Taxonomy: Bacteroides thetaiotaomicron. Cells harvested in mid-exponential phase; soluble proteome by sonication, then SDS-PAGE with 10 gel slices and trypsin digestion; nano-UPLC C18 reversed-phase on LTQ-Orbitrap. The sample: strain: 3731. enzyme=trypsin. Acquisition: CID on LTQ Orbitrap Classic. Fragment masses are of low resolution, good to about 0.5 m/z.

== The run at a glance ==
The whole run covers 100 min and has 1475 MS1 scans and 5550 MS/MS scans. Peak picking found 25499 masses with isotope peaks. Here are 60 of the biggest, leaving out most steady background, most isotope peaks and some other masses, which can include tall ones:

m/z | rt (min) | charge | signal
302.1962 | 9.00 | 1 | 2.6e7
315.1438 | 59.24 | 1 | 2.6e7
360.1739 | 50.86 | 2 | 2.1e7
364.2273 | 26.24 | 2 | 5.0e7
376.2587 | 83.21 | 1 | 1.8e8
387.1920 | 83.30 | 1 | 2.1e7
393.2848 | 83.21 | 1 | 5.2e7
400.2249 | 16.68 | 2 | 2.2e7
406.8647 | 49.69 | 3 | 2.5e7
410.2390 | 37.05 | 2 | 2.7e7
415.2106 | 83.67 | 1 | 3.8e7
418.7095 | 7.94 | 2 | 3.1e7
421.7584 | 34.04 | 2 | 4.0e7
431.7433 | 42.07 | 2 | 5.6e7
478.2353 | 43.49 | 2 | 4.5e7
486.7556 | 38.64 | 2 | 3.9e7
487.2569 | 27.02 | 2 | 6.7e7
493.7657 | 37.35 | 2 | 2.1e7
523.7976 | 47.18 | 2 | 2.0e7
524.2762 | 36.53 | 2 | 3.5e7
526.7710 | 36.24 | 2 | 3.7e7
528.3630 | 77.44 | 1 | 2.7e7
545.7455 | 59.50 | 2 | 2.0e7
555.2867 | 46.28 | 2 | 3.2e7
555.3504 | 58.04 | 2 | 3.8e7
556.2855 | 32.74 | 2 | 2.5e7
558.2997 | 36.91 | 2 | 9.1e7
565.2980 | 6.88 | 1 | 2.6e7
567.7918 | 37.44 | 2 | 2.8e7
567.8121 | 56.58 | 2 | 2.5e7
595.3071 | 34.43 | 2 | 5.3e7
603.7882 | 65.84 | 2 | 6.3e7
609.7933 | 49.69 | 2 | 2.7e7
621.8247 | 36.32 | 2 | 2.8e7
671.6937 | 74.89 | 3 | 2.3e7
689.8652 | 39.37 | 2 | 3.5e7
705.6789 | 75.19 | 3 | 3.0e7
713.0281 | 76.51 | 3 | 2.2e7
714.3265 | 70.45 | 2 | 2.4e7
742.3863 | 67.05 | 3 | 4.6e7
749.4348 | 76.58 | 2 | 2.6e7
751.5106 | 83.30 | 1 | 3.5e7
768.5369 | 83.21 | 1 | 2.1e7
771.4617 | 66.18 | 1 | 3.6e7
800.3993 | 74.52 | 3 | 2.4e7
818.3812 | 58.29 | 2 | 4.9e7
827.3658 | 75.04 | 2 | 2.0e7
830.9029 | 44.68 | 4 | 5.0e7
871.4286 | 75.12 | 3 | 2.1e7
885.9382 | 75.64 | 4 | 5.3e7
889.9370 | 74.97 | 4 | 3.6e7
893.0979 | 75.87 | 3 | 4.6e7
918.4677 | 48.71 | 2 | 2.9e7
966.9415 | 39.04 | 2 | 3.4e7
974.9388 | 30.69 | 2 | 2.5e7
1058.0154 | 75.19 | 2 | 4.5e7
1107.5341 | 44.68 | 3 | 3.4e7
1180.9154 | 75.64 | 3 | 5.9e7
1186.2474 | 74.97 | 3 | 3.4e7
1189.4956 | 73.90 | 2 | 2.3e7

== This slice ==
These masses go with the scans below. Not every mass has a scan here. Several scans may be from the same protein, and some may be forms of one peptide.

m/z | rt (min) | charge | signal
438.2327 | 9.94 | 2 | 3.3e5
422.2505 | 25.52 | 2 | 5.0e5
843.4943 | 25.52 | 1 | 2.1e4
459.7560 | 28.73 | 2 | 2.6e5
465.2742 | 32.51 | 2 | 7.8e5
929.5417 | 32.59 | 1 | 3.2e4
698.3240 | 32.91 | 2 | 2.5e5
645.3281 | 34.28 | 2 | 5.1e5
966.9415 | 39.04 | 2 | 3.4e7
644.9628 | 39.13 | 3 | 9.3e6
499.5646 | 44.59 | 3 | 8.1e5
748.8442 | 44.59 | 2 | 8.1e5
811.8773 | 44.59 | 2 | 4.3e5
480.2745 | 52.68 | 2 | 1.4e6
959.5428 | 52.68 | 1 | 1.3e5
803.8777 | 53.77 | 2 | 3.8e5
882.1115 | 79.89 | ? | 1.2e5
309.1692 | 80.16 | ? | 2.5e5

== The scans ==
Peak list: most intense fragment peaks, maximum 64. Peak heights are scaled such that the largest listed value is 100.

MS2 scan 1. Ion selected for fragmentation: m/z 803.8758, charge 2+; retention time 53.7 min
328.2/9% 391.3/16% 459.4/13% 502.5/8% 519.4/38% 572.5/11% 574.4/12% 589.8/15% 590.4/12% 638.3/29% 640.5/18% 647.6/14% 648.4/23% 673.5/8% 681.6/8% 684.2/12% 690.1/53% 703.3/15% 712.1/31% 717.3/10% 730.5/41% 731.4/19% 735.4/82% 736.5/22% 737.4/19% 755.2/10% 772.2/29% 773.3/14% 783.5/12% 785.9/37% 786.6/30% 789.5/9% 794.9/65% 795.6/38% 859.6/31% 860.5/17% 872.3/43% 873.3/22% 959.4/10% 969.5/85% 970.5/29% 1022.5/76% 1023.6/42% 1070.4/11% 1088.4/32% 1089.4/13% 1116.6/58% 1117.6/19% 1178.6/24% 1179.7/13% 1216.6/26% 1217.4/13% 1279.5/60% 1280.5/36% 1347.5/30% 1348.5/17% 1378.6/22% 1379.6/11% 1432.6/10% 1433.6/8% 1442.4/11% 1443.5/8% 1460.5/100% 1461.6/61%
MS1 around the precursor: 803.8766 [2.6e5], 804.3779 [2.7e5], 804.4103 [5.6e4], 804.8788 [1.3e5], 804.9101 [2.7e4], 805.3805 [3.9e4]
Peptide candidates: {"VEVYM[+15.9949]YASEQMIK": 0.99}
Protein: OmpA family protein (DW011_15625, A0A415LZ68)
Assigned peaks:
328.2/9% [b(3)+] 391.3/16% [y(3)+] 459.4/13% [?] 502.5/8% [y(4)-NH3+] 519.4/38% [y(4)+] 572.5/11% [?] 574.4/12% [?] 589.8/15% [?] 590.4/12% [?] 638.3/29% [b(5)+] 640.5/18% [y(10)++] 647.6/14% [?] 648.4/23% [y(5)+] 673.5/8% [?] 681.6/8% [?] 684.2/12% [?] 690.1/53% [y(11)++] 703.3/15% [?] 712.1/31% [?] 717.3/10% [y(6)-H2O+] 730.5/41% [?] 731.4/19% [?] 735.4/82% [y(6)+] 736.5/22% [y(6)+ isotope] 737.4/19% [?] 755.2/10% [?] 772.2/29% [?] 773.3/14% [?] 783.5/12% [b(6)-H2O+] 785.9/37% [?] 786.6/30% [?] 789.5/9% [?] 794.9/65% [precursor-H2O++] 795.6/38% [?] 859.6/31% [?] 860.5/17% [?] 872.3/43% [b(7)+] 873.3/22% [b(7)+ isotope] 959.4/10% [b(8)+] 969.5/85% [y(8)+] 970.5/29% [y(8)+ isotope] 1022.5/76% [?] 1023.6/42% [?] 1070.4/11% [b(9)-H2O+] 1088.4/32% [b(9)+] 1089.4/13% [b(9)+ isotope] 1116.6/58% [y(9)+] 1117.6/19% [y(9)+ isotope] 1178.6/24% [?] 1179.7/13% [?] 1216.6/26% [b(10)+] 1217.4/13% [b(10)+ isotope] 1279.5/60% [y(10)+] 1280.5/36% [y(10)+ isotope] 1347.5/30% [b(11)+] 1348.5/17% [b(11)+ isotope] 1378.6/22% [y(11)+] 1379.6/11% [y(11)+ isotope] 1432.6/10% [a(12)+] 1433.6/8% [?] 1442.4/11% [?] 1443.5/8% [?] 1460.5/100% [b(12)+] 1461.6/61% [b(12)+ isotope]

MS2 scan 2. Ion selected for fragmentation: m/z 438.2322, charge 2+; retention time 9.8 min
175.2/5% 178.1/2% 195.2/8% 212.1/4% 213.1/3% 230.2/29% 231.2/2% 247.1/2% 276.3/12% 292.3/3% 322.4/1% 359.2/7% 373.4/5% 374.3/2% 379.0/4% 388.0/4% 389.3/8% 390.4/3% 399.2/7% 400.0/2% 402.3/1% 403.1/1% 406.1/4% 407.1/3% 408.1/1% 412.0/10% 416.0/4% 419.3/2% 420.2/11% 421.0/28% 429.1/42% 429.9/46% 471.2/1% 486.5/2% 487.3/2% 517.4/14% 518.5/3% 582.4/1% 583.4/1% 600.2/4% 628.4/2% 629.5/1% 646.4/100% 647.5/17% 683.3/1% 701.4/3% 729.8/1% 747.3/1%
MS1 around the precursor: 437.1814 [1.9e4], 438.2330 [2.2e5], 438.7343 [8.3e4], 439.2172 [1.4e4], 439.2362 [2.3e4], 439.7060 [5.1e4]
Peptide candidates: {"TQEQLTR": 0.99}
Protein: Uncharacterized protein (GAN91_28050, A0A6I0T0T7)
Assigned peaks:
175.2/5% [y(1)+] 178.1/2% [?] 195.2/8% [?] 212.1/4% [b(2)-H2O+] 213.1/3% [?] 230.2/29% [b(2)+] 231.2/2% [?] 247.1/2% [?] 276.3/12% [y(2)+] 292.3/3% [?] 322.4/1% [?] 359.2/7% [b(3)+] 373.4/5% [?] 374.3/2% [?] 379.0/4% [?] 388.0/4% [?] 389.3/8% [y(3)+] 390.4/3% [y(3)+ isotope] 399.2/7% [?] 400.0/2% [?] 402.3/1% [?] 403.1/1% [?] 406.1/4% [?] 407.1/3% [?] 408.1/1% [?] 412.0/10% [?] 416.0/4% [?] 419.3/2% [?] 420.2/11% [?] 421.0/28% [?] 429.1/42% [precursor-H2O++] 429.9/46% [?] 471.2/1% [?] 486.5/2% [?] 487.3/2% [b(4)+] 517.4/14% [y(4)+] 518.5/3% [y(4)+ isotope] 582.4/1% [?] 583.4/1% [?] 600.2/4% [b(5)+] 628.4/2% [y(5)-H2O+] 629.5/1% [?] 646.4/100% [y(5)+] 647.5/17% [y(5)+ isotope] 683.3/1% [?] 701.4/3% [b(6)+] 729.8/1% [?] 747.3/1% [?]

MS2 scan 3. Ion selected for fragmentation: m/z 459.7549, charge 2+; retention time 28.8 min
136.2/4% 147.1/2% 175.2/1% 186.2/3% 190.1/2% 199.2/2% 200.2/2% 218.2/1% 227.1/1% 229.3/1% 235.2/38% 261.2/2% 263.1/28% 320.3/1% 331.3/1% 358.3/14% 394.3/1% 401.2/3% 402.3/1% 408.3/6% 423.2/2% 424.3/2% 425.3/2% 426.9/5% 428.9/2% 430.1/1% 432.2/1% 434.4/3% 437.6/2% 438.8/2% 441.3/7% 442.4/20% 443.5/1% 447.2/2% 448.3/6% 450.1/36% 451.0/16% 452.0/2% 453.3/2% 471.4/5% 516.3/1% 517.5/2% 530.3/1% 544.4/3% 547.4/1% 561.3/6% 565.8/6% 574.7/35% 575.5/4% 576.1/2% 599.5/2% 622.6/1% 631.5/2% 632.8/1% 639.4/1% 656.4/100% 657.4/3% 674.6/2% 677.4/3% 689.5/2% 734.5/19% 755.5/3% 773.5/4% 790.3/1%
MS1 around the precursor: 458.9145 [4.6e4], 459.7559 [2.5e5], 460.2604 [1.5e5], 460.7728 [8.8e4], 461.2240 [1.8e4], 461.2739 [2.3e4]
Peptide candidates: {"YVGQLPGGK": 0.99}
Protein: SusD/RagB family nutrient-binding outer membrane lipoprotein (KQP59_25085, A0A6I7MCF6)
Assigned peaks:
136.2/4% [?] 147.1/2% [y(1)+] 175.2/1% [?] 186.2/3% [y(2)-H2O+] 190.1/2% [?] 199.2/2% [?] 200.2/2% [?] 218.2/1% [?] 227.1/1% [?] 229.3/1% [?] 235.2/38% [a(2)+] 261.2/2% [?] 263.1/28% [b(2)+] 320.3/1% [?] 331.3/1% [?] 358.3/14% [y(4)+] 394.3/1% [?] 401.2/3% [?] 402.3/1% [?] 408.3/6% [?] 423.2/2% [?] 424.3/2% [?] 425.3/2% [?] 426.9/5% [?] 428.9/2% [?] 430.1/1% [?] 432.2/1% [?] 434.4/3% [?] 437.6/2% [?] 438.8/2% [?] 441.3/7% [?] 442.4/20% [?] 443.5/1% [?] 447.2/2% [?] 448.3/6% [b(4)+] 450.1/36% [?] 451.0/16% [?] 452.0/2% [?] 453.3/2% [?] 471.4/5% [y(5)+] 516.3/1% [?] 517.5/2% [?] 530.3/1% [?] 544.4/3% [b(5)-NH3+] 547.4/1% [?] 561.3/6% [b(5)+] 565.8/6% [?] 574.7/35% [?] 575.5/4% [?] 576.1/2% [?] 599.5/2% [y(6)+] 622.6/1% [?] 631.5/2% [?] 632.8/1% [?] 639.4/1% [?] 656.4/100% [y(7)+] 657.4/3% [y(7)+ isotope] 674.6/2% [?] 677.4/3% [?] 689.5/2% [?] 734.5/19% [?] 755.5/3% [?] 773.5/4% [?] 790.3/1% [?]

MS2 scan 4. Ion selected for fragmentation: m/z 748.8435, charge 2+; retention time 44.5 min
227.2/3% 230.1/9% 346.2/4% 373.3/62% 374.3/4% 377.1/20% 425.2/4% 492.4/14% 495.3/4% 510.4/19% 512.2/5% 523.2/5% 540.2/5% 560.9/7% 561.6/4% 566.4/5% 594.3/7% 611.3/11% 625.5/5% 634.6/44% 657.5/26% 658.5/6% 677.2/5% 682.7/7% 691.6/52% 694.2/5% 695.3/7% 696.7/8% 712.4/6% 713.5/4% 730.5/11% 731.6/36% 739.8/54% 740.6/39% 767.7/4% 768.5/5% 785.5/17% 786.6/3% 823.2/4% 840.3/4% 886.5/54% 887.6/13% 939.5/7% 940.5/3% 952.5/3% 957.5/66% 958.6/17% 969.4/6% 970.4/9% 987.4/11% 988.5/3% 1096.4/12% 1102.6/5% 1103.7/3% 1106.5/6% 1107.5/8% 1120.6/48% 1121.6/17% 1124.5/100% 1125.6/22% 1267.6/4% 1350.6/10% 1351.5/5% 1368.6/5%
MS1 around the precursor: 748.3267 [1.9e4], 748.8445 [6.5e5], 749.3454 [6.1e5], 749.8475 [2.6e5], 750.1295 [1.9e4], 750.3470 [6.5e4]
Peptide candidates: {"DNFYATQFHPEK": 0.99}
Protein: Imidazole glycerol phosphate synthase subunit HisH (hisH, Q8A7Z4)
Assigned peaks:
227.2/3% [?] 230.1/9% [b(2)+] 346.2/4% [?] 373.3/62% [y(3)+] 374.3/4% [y(3)+ isotope] 377.1/20% [b(3)+] 425.2/4% [?] 492.4/14% [y(4)-H2O+] 495.3/4% [?] 510.4/19% [y(4)+] 512.2/5% [a(4)+] 523.2/5% [b(4)-NH3+] 540.2/5% [b(4)+] 560.9/7% [y(9)++] 561.6/4% [?] 566.4/5% [?] 594.3/7% [b(5)-NH3+] 611.3/11% [b(5)+] 625.5/5% [?] 634.6/44% [y(10)++] 657.5/26% [y(5)+] 658.5/6% [y(5)+ isotope] 677.2/5% [?] 682.7/7% [?] 691.6/52% [y(11)++] 694.2/5% [?] 695.3/7% [b(6)-NH3+] 696.7/8% [?] 712.4/6% [b(6)+] 713.5/4% [?] 730.5/11% [?] 731.6/36% [?] 739.8/54% [precursor-H2O++] 740.6/39% [?] 767.7/4% [?] 768.5/5% [?] 785.5/17% [y(6)+] 786.6/3% [y(6)+ isotope] 823.2/4% [?] 840.3/4% [b(7)+] 886.5/54% [y(7)+] 887.6/13% [y(7)+ isotope] 939.5/7% [y(8)-H2O+] 940.5/3% [?] 952.5/3% [?] 957.5/66% [y(8)+] 958.6/17% [y(8)+ isotope] 969.4/6% [b(8)-H2O+] 970.4/9% [b(8)-NH3+] 987.4/11% [b(8)+] 988.5/3% [b(8)+ isotope] 1096.4/12% [a(9)+] 1102.6/5% [y(9)-H2O+] 1103.7/3% [y(9)-H2O+ isotope] 1106.5/6% [b(9)-H2O+] 1107.5/8% [b(9)-NH3+] 1120.6/48% [y(9)+] 1121.6/17% [y(9)+ isotope] 1124.5/100% [b(9)+] 1125.6/22% [b(9)+ isotope] 1267.6/4% [y(10)+] 1350.6/10% [b(11)+] 1351.5/5% [b(11)+ isotope] 1368.6/5% [?]

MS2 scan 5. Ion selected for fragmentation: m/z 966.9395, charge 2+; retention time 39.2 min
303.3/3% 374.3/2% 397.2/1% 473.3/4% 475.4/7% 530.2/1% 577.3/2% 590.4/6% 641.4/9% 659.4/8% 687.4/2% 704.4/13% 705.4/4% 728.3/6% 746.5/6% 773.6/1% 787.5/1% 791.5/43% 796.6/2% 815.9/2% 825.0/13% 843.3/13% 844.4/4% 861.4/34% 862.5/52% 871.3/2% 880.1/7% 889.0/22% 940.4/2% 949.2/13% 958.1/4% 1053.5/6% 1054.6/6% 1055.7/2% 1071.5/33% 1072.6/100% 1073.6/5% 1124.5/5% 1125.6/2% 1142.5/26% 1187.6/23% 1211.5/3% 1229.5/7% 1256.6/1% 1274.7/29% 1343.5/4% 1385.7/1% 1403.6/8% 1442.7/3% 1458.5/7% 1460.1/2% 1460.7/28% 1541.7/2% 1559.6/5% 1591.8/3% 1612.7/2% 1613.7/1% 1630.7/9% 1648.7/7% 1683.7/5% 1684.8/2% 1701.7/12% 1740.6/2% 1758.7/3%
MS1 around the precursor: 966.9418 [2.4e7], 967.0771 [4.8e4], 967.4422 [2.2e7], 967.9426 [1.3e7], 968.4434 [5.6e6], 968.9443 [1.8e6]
Peptide candidates: {"GVQGMGESDPIASNDTAAGR": 0.99}
Protein: OmpA family protein (DW011_15625, A0A415LZ68)
Assigned peaks:
303.3/3% [y(3)+] 374.3/2% [y(4)+] 397.2/1% [?] 473.3/4% [b(5)+] 475.4/7% [y(5)+] 530.2/1% [b(6)+] 577.3/2% [?] 590.4/6% [y(6)+] 641.4/9% [b(7)-H2O+] 659.4/8% [b(7)+] 687.4/2% [y(7)-NH3+] 704.4/13% [y(7)+] 705.4/4% [y(7)+ isotope] 728.3/6% [b(8)-H2O+] 746.5/6% [b(8)+] 773.6/1% [?] 787.5/1% [?] 791.5/43% [y(8)+] 796.6/2% [y(16)++] 815.9/2% [?] 825.0/13% [y(17)++] 843.3/13% [b(9)-H2O+] 844.4/4% [?] 861.4/34% [b(9)+] 862.5/52% [y(9)+] 871.3/2% [?] 880.1/7% [?] 889.0/22% [y(18)++] 940.4/2% [b(10)-H2O+] 949.2/13% [?] 958.1/4% [precursor-H2O++] 1053.5/6% [b(11)-H2O+] 1054.6/6% [?] 1055.7/2% [?] 1071.5/33% [b(11)+] 1072.6/100% [y(11)+] 1073.6/5% [y(11)+ isotope] 1124.5/5% [b(12)-H2O+] 1125.6/2% [?] 1142.5/26% [b(12)+] 1187.6/23% [y(12)+] 1211.5/3% [b(13)-H2O+] 1229.5/7% [b(13)+] 1256.6/1% [y(13)-H2O+] 1274.7/29% [y(13)+] 1343.5/4% [b(14)+] 1385.7/1% [y(14)-H2O+] 1403.6/8% [y(14)+] 1442.7/3% [y(15)-H2O+] 1458.5/7% [b(15)+] 1460.1/2% [?] 1460.7/28% [y(15)+] 1541.7/2% [b(16)-H2O+] 1559.6/5% [b(16)+] 1591.8/3% [y(16)+] 1612.7/2% [b(17)-H2O+] 1613.7/1% [?] 1630.7/9% [b(17)+] 1648.7/7% [y(17)+] 1683.7/5% [b(18)-H2O+] 1684.8/2% [?] 1701.7/12% [b(18)+] 1740.6/2% [?] 1758.7/3% [?]

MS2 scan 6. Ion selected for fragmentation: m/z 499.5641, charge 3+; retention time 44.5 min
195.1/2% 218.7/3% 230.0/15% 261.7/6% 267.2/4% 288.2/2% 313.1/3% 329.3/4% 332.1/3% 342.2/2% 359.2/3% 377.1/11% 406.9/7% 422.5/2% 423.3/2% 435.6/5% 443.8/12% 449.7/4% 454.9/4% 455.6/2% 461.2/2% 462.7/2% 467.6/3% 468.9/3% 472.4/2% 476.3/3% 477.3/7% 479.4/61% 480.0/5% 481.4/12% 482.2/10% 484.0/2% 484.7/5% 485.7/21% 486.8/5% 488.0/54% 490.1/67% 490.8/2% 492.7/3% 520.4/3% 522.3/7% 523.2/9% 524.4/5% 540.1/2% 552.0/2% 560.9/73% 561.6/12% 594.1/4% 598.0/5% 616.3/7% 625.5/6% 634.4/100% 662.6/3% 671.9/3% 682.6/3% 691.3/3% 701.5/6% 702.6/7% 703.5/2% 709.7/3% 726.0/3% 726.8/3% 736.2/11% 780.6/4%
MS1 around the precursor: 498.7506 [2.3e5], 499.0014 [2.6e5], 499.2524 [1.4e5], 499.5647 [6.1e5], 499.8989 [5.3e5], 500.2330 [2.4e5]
The same neutral mass as scan 4, in a different charge state and at about the same time. The peaks in common include that scan's b(2)+, b(3)+, y(9)++ and y(10)++.
Peptide candidates: {"DNFYATQFHPEK": 0.99}
Protein: Imidazole glycerol phosphate synthase subunit HisH (hisH, Q8A7Z4)
Assigned peaks:
195.1/2% [?] 218.7/3% [?] 230.0/15% [b(2)+] 261.7/6% [?] 267.2/4% [?] 288.2/2% [?] 313.1/3% [?] 329.3/4% [?] 332.1/3% [?] 342.2/2% [?] 359.2/3% [?] 377.1/11% [b(3)+] 406.9/7% [?] 422.5/2% [?] 423.3/2% [?] 435.6/5% [?] 443.8/12% [y(7)++] 449.7/4% [?] 454.9/4% [?] 455.6/2% [?] 461.2/2% [?] 462.7/2% [?] 467.6/3% [?] 468.9/3% [?] 472.4/2% [?] 476.3/3% [?] 477.3/7% [?] 479.4/61% [y(8)++] 480.0/5% [?] 481.4/12% [?] 482.2/10% [?] 484.0/2% [?] 484.7/5% [?] 485.7/21% [b(8)-H2O++ or b(8)-NH3++] 486.8/5% [?] 488.0/54% [?] 490.1/67% [?] 490.8/2% [?] 492.7/3% [?] 520.4/3% [?] 522.3/7% [?] 523.2/9% [b(4)-NH3+] 524.4/5% [?] 540.1/2% [?] 552.0/2% [?] 560.9/73% [y(9)++] 561.6/12% [?] 594.1/4% [?] 598.0/5% [?] 616.3/7% [?] 625.5/6% [?] 634.4/100% [y(10)++] 662.6/3% [?] 671.9/3% [?] 682.6/3% [?] 691.3/3% [?] 701.5/6% [?] 702.6/7% [?] 703.5/2% [?] 709.7/3% [?] 726.0/3% [?] 726.8/3% [?] 736.2/11% [?] 780.6/4% [?]

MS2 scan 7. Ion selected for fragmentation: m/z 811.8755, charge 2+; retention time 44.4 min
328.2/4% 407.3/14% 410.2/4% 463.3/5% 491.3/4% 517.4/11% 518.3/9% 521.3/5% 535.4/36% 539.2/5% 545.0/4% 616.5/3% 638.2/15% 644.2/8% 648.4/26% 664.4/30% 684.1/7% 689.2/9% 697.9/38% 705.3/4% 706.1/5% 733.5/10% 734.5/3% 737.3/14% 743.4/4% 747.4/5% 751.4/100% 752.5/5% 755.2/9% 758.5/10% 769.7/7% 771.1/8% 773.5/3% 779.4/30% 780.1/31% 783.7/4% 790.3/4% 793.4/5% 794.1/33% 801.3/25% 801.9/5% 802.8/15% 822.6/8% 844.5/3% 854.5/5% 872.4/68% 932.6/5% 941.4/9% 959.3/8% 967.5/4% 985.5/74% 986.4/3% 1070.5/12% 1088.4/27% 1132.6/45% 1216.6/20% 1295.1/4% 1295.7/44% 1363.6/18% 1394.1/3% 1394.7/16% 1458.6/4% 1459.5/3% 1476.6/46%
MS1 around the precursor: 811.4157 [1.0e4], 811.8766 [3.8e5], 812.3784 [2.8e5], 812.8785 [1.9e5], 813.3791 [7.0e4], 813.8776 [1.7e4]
Compared with scan 1, this peptide measures about 16.00 Da heavier. Recurring here: scan 1's b(3)+, b(5)+, b(7)+, b(8)+, b(9)+ and b(10)+. Shifted by that mass: that scan's b(11)+ to 1363.6, b(12)+ to 1476.6, y(3)+ to 407.3, y(4)+ to 535.4, y(5)+ to 664.4.
Peptide candidates: {"VEVYM[+15.9949]YASEQM[+15.9949]IK": 0.99}
Protein: OmpA family protein (DW011_15625, A0A415LZ68)
Assigned peaks:
328.2/4% [b(3)+] 407.3/14% [y(3)+] 410.2/4% [?] 463.3/5% [a(4)+] 491.3/4% [b(4)+] 517.4/11% [y(4)-H2O+] 518.3/9% [?] 521.3/5% [?] 535.4/36% [y(4)+] 539.2/5% [?] 545.0/4% [?] 616.5/3% [?] 638.2/15% [b(5)+] 644.2/8% [?] 648.4/26% [y(10)++] 664.4/30% [y(5)+] 684.1/7% [?] 689.2/9% [?] 697.9/38% [y(11)++] 705.3/4% [?] 706.1/5% [?] 733.5/10% [y(6)-H2O+] 734.5/3% [y(6)-H2O+ isotope] 737.3/14% [?] 743.4/4% [?] 747.4/5% [?] 751.4/100% [y(6)+] 752.5/5% [y(6)+ isotope] 755.2/9% [?] 758.5/10% [?] 769.7/7% [?] 771.1/8% [?] 773.5/3% [a(6)+] 779.4/30% [?] 780.1/31% [?] 783.7/4% [?] 790.3/4% [?] 793.4/5% [?] 794.1/33% [?] 801.3/25% [b(6)+] 801.9/5% [?] 802.8/15% [precursor-H2O++] 822.6/8% [y(7)+] 844.5/3% [a(7)+] 854.5/5% [b(7)-H2O+] 872.4/68% [b(7)+] 932.6/5% [?] 941.4/9% [b(8)-H2O+] 959.3/8% [b(8)+] 967.5/4% [y(8)-H2O+] 985.5/74% [y(8)+] 986.4/3% [y(8)+ isotope] 1070.5/12% [b(9)-H2O+] 1088.4/27% [b(9)+] 1132.6/45% [y(9)+] 1216.6/20% [b(10)+] 1295.1/4% [?] 1295.7/44% [y(10)+] 1363.6/18% [b(11)+] 1394.1/3% [?] 1394.7/16% [y(11)+] 1458.6/4% [b(12)-H2O+] 1459.5/3% [?] 1476.6/46% [b(12)+]

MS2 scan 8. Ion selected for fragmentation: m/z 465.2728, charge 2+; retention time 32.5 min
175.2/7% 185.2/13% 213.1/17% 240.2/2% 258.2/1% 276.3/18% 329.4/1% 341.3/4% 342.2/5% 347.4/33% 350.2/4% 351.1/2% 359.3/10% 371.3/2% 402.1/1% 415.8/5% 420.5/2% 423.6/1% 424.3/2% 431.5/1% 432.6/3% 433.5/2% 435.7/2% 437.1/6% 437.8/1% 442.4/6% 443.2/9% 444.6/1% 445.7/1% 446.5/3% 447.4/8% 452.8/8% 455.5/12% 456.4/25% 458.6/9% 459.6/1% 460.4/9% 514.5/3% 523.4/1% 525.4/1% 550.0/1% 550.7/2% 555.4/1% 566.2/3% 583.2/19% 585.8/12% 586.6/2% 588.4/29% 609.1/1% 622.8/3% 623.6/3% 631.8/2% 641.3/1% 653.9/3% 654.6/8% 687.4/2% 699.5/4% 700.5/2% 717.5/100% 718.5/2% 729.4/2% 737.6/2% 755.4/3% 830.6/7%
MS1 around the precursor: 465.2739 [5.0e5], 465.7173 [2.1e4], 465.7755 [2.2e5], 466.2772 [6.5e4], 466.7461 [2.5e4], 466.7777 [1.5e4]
Peptide candidates: {"VLEQIATR": 0.99}
Protein: 1-(5-phosphoribosyl)-5-[(5-phosphoribosylamino)methylideneamino] imidazole-4-carboxamide isomerase (hisA, A0A679HKP4)
Assigned peaks:
175.2/7% [y(1)+] 185.2/13% [a(2)+] 213.1/17% [b(2)+] 240.2/2% [?] 258.2/1% [?] 276.3/18% [y(2)+] 329.4/1% [?] 341.3/4% [?] 342.2/5% [b(3)+] 347.4/33% [y(3)+] 350.2/4% [?] 351.1/2% [?] 359.3/10% [y(6)++] 371.3/2% [?] 402.1/1% [?] 415.8/5% [y(7)++] 420.5/2% [?] 423.6/1% [?] 424.3/2% [?] 431.5/1% [?] 432.6/3% [?] 433.5/2% [?] 435.7/2% [?] 437.1/6% [?] 437.8/1% [?] 442.4/6% [?] 443.2/9% [y(4)-NH3+] 444.6/1% [?] 445.7/1% [?] 446.5/3% [?] 447.4/8% [?] 452.8/8% [?] 455.5/12% [?] 456.4/25% [precursor-H2O++] 458.6/9% [?] 459.6/1% [?] 460.4/9% [y(4)+] 514.5/3% [?] 523.4/1% [?] 525.4/1% [?] 550.0/1% [?] 550.7/2% [?] 555.4/1% [?] 566.2/3% [?] 583.2/19% [b(5)+] 585.8/12% [?] 586.6/2% [?] 588.4/29% [y(5)+] 609.1/1% [?] 622.8/3% [?] 623.6/3% [?] 631.8/2% [?] 641.3/1% [?] 653.9/3% [?] 654.6/8% [b(6)+] 687.4/2% [?] 699.5/4% [y(6)-H2O+] 700.5/2% [?] 717.5/100% [y(6)+] 718.5/2% [y(6)+ isotope] 729.4/2% [?] 737.6/2% [b(7)-H2O+] 755.4/3% [b(7)+] 830.6/7% [y(7)+]

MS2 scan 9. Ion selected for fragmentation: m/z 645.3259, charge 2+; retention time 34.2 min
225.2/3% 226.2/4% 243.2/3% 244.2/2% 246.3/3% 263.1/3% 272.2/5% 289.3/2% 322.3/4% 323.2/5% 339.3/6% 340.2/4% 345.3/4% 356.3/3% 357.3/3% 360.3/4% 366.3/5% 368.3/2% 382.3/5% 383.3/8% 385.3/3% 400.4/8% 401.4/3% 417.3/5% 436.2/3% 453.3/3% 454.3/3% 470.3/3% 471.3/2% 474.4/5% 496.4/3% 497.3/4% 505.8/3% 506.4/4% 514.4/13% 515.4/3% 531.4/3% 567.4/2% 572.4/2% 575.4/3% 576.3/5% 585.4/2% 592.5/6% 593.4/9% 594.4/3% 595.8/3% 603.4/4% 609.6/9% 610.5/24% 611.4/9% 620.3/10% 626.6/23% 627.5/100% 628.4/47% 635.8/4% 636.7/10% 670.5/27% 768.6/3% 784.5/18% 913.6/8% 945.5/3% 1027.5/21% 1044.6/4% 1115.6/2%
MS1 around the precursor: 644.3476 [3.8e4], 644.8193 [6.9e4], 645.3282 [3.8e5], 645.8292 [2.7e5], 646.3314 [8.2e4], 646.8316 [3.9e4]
Peptide candidates: {"VYNENPVEVAR": 0.99}
Protein: 1-(5-phosphoribosyl)-5-[(5-phosphoribosylamino)methylideneamino] imidazole-4-carboxamide isomerase (hisA, A0A679HKP4)
Assigned peaks:
225.2/3% [?] 226.2/4% [?] 243.2/3% [?] 244.2/2% [?] 246.3/3% [y(2)+] 263.1/3% [b(2)+] 272.2/5% [?] 289.3/2% [?] 322.3/4% [?] 323.2/5% [?] 339.3/6% [?] 340.2/4% [?] 345.3/4% [y(3)+] 356.3/3% [?] 357.3/3% [?] 360.3/4% [b(3)-NH3+] 366.3/5% [?] 368.3/2% [?] 382.3/5% [?] 383.3/8% [?] 385.3/3% [?] 400.4/8% [?] 401.4/3% [?] 417.3/5% [?] 436.2/3% [?] 453.3/3% [?] 454.3/3% [?] 470.3/3% [?] 471.3/2% [?] 474.4/5% [y(4)+] 496.4/3% [?] 497.3/4% [?] 505.8/3% [?] 506.4/4% [b(4)+] 514.4/13% [y(9)++] 515.4/3% [?] 531.4/3% [?] 567.4/2% [?] 572.4/2% [?] 575.4/3% [?] 576.3/5% [?] 585.4/2% [?] 592.5/6% [?] 593.4/9% [?] 594.4/3% [?] 595.8/3% [y(10)++] 603.4/4% [b(5)-NH3+] 609.6/9% [?] 610.5/24% [?] 611.4/9% [?] 620.3/10% [b(5)+] 626.6/23% [?] 627.5/100% [?] 628.4/47% [?] 635.8/4% [?] 636.7/10% [precursor-H2O++] 670.5/27% [y(6)+] 768.6/3% [?] 784.5/18% [y(7)+] 913.6/8% [y(8)+] 945.5/3% [b(8)+] 1027.5/21% [y(9)+] 1044.6/4% [b(9)+] 1115.6/2% [b(10)+]

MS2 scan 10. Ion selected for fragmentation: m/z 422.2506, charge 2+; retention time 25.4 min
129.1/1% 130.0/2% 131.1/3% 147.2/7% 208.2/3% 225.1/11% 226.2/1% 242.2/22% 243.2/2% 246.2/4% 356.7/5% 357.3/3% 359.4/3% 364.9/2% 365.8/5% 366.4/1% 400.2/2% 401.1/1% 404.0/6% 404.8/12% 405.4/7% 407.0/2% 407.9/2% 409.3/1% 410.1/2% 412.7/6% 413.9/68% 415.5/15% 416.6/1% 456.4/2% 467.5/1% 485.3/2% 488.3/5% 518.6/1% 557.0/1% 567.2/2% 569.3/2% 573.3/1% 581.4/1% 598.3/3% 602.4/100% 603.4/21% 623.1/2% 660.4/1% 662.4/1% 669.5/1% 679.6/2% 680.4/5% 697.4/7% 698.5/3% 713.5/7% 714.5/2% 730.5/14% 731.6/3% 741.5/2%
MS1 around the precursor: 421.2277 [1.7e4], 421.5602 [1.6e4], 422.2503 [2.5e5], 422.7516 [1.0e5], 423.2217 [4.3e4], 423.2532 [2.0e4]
Peptide candidates: {"LQNELVK": 0.95}
Protein: Malate dehydrogenase (mdh_2, A0A0P0F9V9)
Assigned peaks:
129.1/1% [?] 130.0/2% [?] 131.1/3% [?] 147.2/7% [y(1)+] 208.2/3% [?] 225.1/11% [b(2)-NH3+] 226.2/1% [?] 242.2/22% [b(2)+] 243.2/2% [?] 246.2/4% [y(2)+] 356.7/5% [?] 357.3/3% [?] 359.4/3% [y(3)+] 364.9/2% [?] 365.8/5% [y(6)++] 366.4/1% [?] 400.2/2% [?] 401.1/1% [?] 404.0/6% [?] 404.8/12% [?] 405.4/7% [?] 407.0/2% [?] 407.9/2% [?] 409.3/1% [?] 410.1/2% [?] 412.7/6% [?] 413.9/68% [?] 415.5/15% [?] 416.6/1% [?] 456.4/2% [?] 467.5/1% [?] 485.3/2% [b(4)+] 488.3/5% [?] 518.6/1% [?] 557.0/1% [?] 567.2/2% [?] 569.3/2% [?] 573.3/1% [?] 581.4/1% [?] 598.3/3% [b(5)+] 602.4/100% [y(5)+] 603.4/21% [y(5)+ isotope] 623.1/2% [?] 660.4/1% [?] 662.4/1% [?] 669.5/1% [?] 679.6/2% [?] 680.4/5% [b(6)-NH3+] 697.4/7% [b(6)+] 698.5/3% [b(6)+ isotope] 713.5/7% [y(6)-NH3+] 714.5/2% [y(6)-NH3+ isotope] 730.5/14% [y(6)+] 731.6/3% [y(6)+ isotope] 741.5/2% [?]

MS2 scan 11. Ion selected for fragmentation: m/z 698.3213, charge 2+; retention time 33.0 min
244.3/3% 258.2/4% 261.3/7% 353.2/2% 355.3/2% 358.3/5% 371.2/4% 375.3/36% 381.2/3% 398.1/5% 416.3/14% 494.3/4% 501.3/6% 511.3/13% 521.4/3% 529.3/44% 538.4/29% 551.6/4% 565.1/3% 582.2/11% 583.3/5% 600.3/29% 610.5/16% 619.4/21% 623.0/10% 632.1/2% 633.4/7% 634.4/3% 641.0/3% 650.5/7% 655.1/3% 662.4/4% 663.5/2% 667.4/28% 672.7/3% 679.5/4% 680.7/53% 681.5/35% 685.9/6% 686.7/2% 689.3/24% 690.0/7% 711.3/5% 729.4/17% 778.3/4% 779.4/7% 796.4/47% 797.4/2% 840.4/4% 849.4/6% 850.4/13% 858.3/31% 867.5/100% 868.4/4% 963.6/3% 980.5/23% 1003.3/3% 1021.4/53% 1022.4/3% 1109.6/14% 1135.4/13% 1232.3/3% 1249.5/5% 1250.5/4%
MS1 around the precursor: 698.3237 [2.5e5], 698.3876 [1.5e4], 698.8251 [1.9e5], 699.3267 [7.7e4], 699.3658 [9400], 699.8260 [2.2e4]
Peptide candidates: {"SAQEIAEEYNNK": 0.99}
Protein: Sugar transferase (KHY35_16935, A0A943DUH8)
Assigned peaks:
244.3/3% [?] 258.2/4% [?] 261.3/7% [y(2)+] 353.2/2% [?] 355.3/2% [?] 358.3/5% [y(3)-NH3+] 371.2/4% [?] 375.3/36% [y(3)+] 381.2/3% [?] 398.1/5% [?] 416.3/14% [b(4)+] 494.3/4% [?] 501.3/6% [a(5)+] 511.3/13% [b(5)-H2O+] 521.4/3% [y(4)-NH3+] 529.3/44% [b(5)+] 538.4/29% [y(4)+] 551.6/4% [?] 565.1/3% [?] 582.2/11% [b(6)-H2O+] 583.3/5% [?] 600.3/29% [b(6)+] 610.5/16% [y(10)-H2O++] 619.4/21% [y(10)++] 623.0/10% [?] 632.1/2% [?] 633.4/7% [?] 634.4/3% [?] 641.0/3% [?] 650.5/7% [?] 655.1/3% [?] 662.4/4% [?] 663.5/2% [?] 667.4/28% [y(5)+] 672.7/3% [?] 679.5/4% [?] 680.7/53% [?] 681.5/35% [?] 685.9/6% [?] 686.7/2% [?] 689.3/24% [precursor-H2O++] 690.0/7% [?] 711.3/5% [b(7)-H2O+] 729.4/17% [b(7)+] 778.3/4% [y(6)-H2O+] 779.4/7% [y(6)-NH3+] 796.4/47% [y(6)+] 797.4/2% [y(6)+ isotope] 840.4/4% [b(8)-H2O+] 849.4/6% [y(7)-H2O+] 850.4/13% [y(7)-NH3+] 858.3/31% [b(8)+] 867.5/100% [y(7)+] 868.4/4% [y(7)+ isotope] 963.6/3% [y(8)-NH3+] 980.5/23% [y(8)+] 1003.3/3% [?] 1021.4/53% [b(9)+] 1022.4/3% [b(9)+ isotope] 1109.6/14% [y(9)+] 1135.4/13% [?] 1232.3/3% [?] 1249.5/5% [b(11)+] 1250.5/4% [b(11)+ isotope]

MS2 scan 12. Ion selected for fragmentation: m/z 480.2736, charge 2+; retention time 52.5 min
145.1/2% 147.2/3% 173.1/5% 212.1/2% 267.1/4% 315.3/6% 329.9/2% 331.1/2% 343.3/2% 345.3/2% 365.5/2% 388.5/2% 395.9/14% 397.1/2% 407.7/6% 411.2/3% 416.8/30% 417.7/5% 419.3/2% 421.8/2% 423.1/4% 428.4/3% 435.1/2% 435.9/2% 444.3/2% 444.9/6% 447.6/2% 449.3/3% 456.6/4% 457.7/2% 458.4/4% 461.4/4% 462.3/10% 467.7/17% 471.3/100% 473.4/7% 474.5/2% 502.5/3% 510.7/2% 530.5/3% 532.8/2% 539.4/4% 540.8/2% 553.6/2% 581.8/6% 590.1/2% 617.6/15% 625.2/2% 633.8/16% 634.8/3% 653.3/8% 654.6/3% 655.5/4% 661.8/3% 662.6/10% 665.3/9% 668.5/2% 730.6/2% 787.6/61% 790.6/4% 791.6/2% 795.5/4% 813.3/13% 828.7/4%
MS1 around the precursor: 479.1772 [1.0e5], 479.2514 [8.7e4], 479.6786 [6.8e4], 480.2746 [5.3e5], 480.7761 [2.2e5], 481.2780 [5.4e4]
Peptide candidates: {"ATGLDELIK": 0.99}
Protein: Imidazole glycerol phosphate synthase subunit HisH (hisH, Q8A7Z4)
Assigned peaks:
145.1/2% [a(2)+] 147.2/3% [y(1)+] 173.1/5% [b(2)+] 212.1/2% [b(3)-H2O+] 267.1/4% [?] 315.3/6% [a(4)+] 329.9/2% [?] 331.1/2% [?] 343.3/2% [?] 345.3/2% [?] 365.5/2% [?] 388.5/2% [?] 395.9/14% [?] 397.1/2% [?] 407.7/6% [?] 411.2/3% [?] 416.8/30% [?] 417.7/5% [?] 419.3/2% [?] 421.8/2% [?] 423.1/4% [?] 428.4/3% [?] 435.1/2% [?] 435.9/2% [?] 444.3/2% [?] 444.9/6% [?] 447.6/2% [?] 449.3/3% [?] 456.6/4% [?] 457.7/2% [?] 458.4/4% [b(5)+] 461.4/4% [?] 462.3/10% [?] 467.7/17% [?] 471.3/100% [precursor-H2O++] 473.4/7% [?] 474.5/2% [?] 502.5/3% [y(4)+] 510.7/2% [?] 530.5/3% [?] 532.8/2% [?] 539.4/4% [?] 540.8/2% [?] 553.6/2% [?] 581.8/6% [?] 590.1/2% [?] 617.6/15% [y(5)+] 625.2/2% [?] 633.8/16% [?] 634.8/3% [?] 653.3/8% [?] 654.6/3% [?] 655.5/4% [?] 661.8/3% [?] 662.6/10% [?] 665.3/9% [?] 668.5/2% [?] 730.6/2% [y(6)+] 787.6/61% [y(7)+] 790.6/4% [?] 791.6/2% [?] 795.5/4% [b(8)-H2O+] 813.3/13% [b(8)+] 828.7/4% [?]

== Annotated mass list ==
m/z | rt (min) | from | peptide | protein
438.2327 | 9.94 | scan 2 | TQEQLTR | Uncharacterized protein (A0A6I0T0T7)
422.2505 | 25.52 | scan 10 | LQNELVK | Malate dehydrogenase (A0A0P0F9V9)
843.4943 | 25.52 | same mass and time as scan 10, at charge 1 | LQNELVK | Malate dehydrogenase (A0A0P0F9V9)
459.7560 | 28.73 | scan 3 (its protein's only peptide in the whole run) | YVGQLPGGK | SusD/RagB family nutrient-binding outer membrane lipoprotein (A0A6I7MCF6) (rests on one peptide)
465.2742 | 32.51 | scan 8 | VLEQIATR | hisA
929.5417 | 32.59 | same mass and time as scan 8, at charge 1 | VLEQIATR | hisA
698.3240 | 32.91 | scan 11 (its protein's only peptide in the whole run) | SAQEIAEEYNNK | Sugar transferase (A0A943DUH8) (rests on one peptide)
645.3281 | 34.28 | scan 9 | VYNENPVEVAR | hisA
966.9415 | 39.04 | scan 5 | GVQGMGESDPIASNDTAAGR | OmpA family protein (A0A415LZ68)
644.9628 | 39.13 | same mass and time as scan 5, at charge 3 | GVQGMGESDPIASNDTAAGR | OmpA family protein (A0A415LZ68)
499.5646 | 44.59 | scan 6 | DNFYATQFHPEK | hisH
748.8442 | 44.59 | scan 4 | DNFYATQFHPEK | hisH
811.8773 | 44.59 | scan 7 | VEVYM[+15.9949]YASEQM[+15.9949]IK | OmpA family protein (A0A415LZ68)
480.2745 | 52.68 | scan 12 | ATGLDELIK | hisH
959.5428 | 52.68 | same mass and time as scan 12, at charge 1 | ATGLDELIK | hisH
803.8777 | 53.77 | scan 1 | VEVYM[+15.9949]YASEQMIK | OmpA family protein (A0A415LZ68)
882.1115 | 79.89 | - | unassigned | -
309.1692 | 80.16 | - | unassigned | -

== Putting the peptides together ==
- Scans 1, 5 and 7: 2 peptides of OmpA family protein (DW011_15625, A0A415LZ68). These scans cover residues 222-241 and 247-259 of its 266 residues.
- Scans 4, 6 and 12: 2 peptides of Imidazole glycerol phosphate synthase subunit HisH (hisH, Q8A7Z4). These scans cover residues 59-67 and 170-181 of its 196 residues.
- Scans 8 and 9: 2 peptides of 1-(5-phosphoribosyl)-5-[(5-phosphoribosylamino)methylideneamino] imidazole-4-carboxamide isomerase (hisA, A0A679HKP4). These scans cover residues 28-38 and 66-73 of its 239 residues.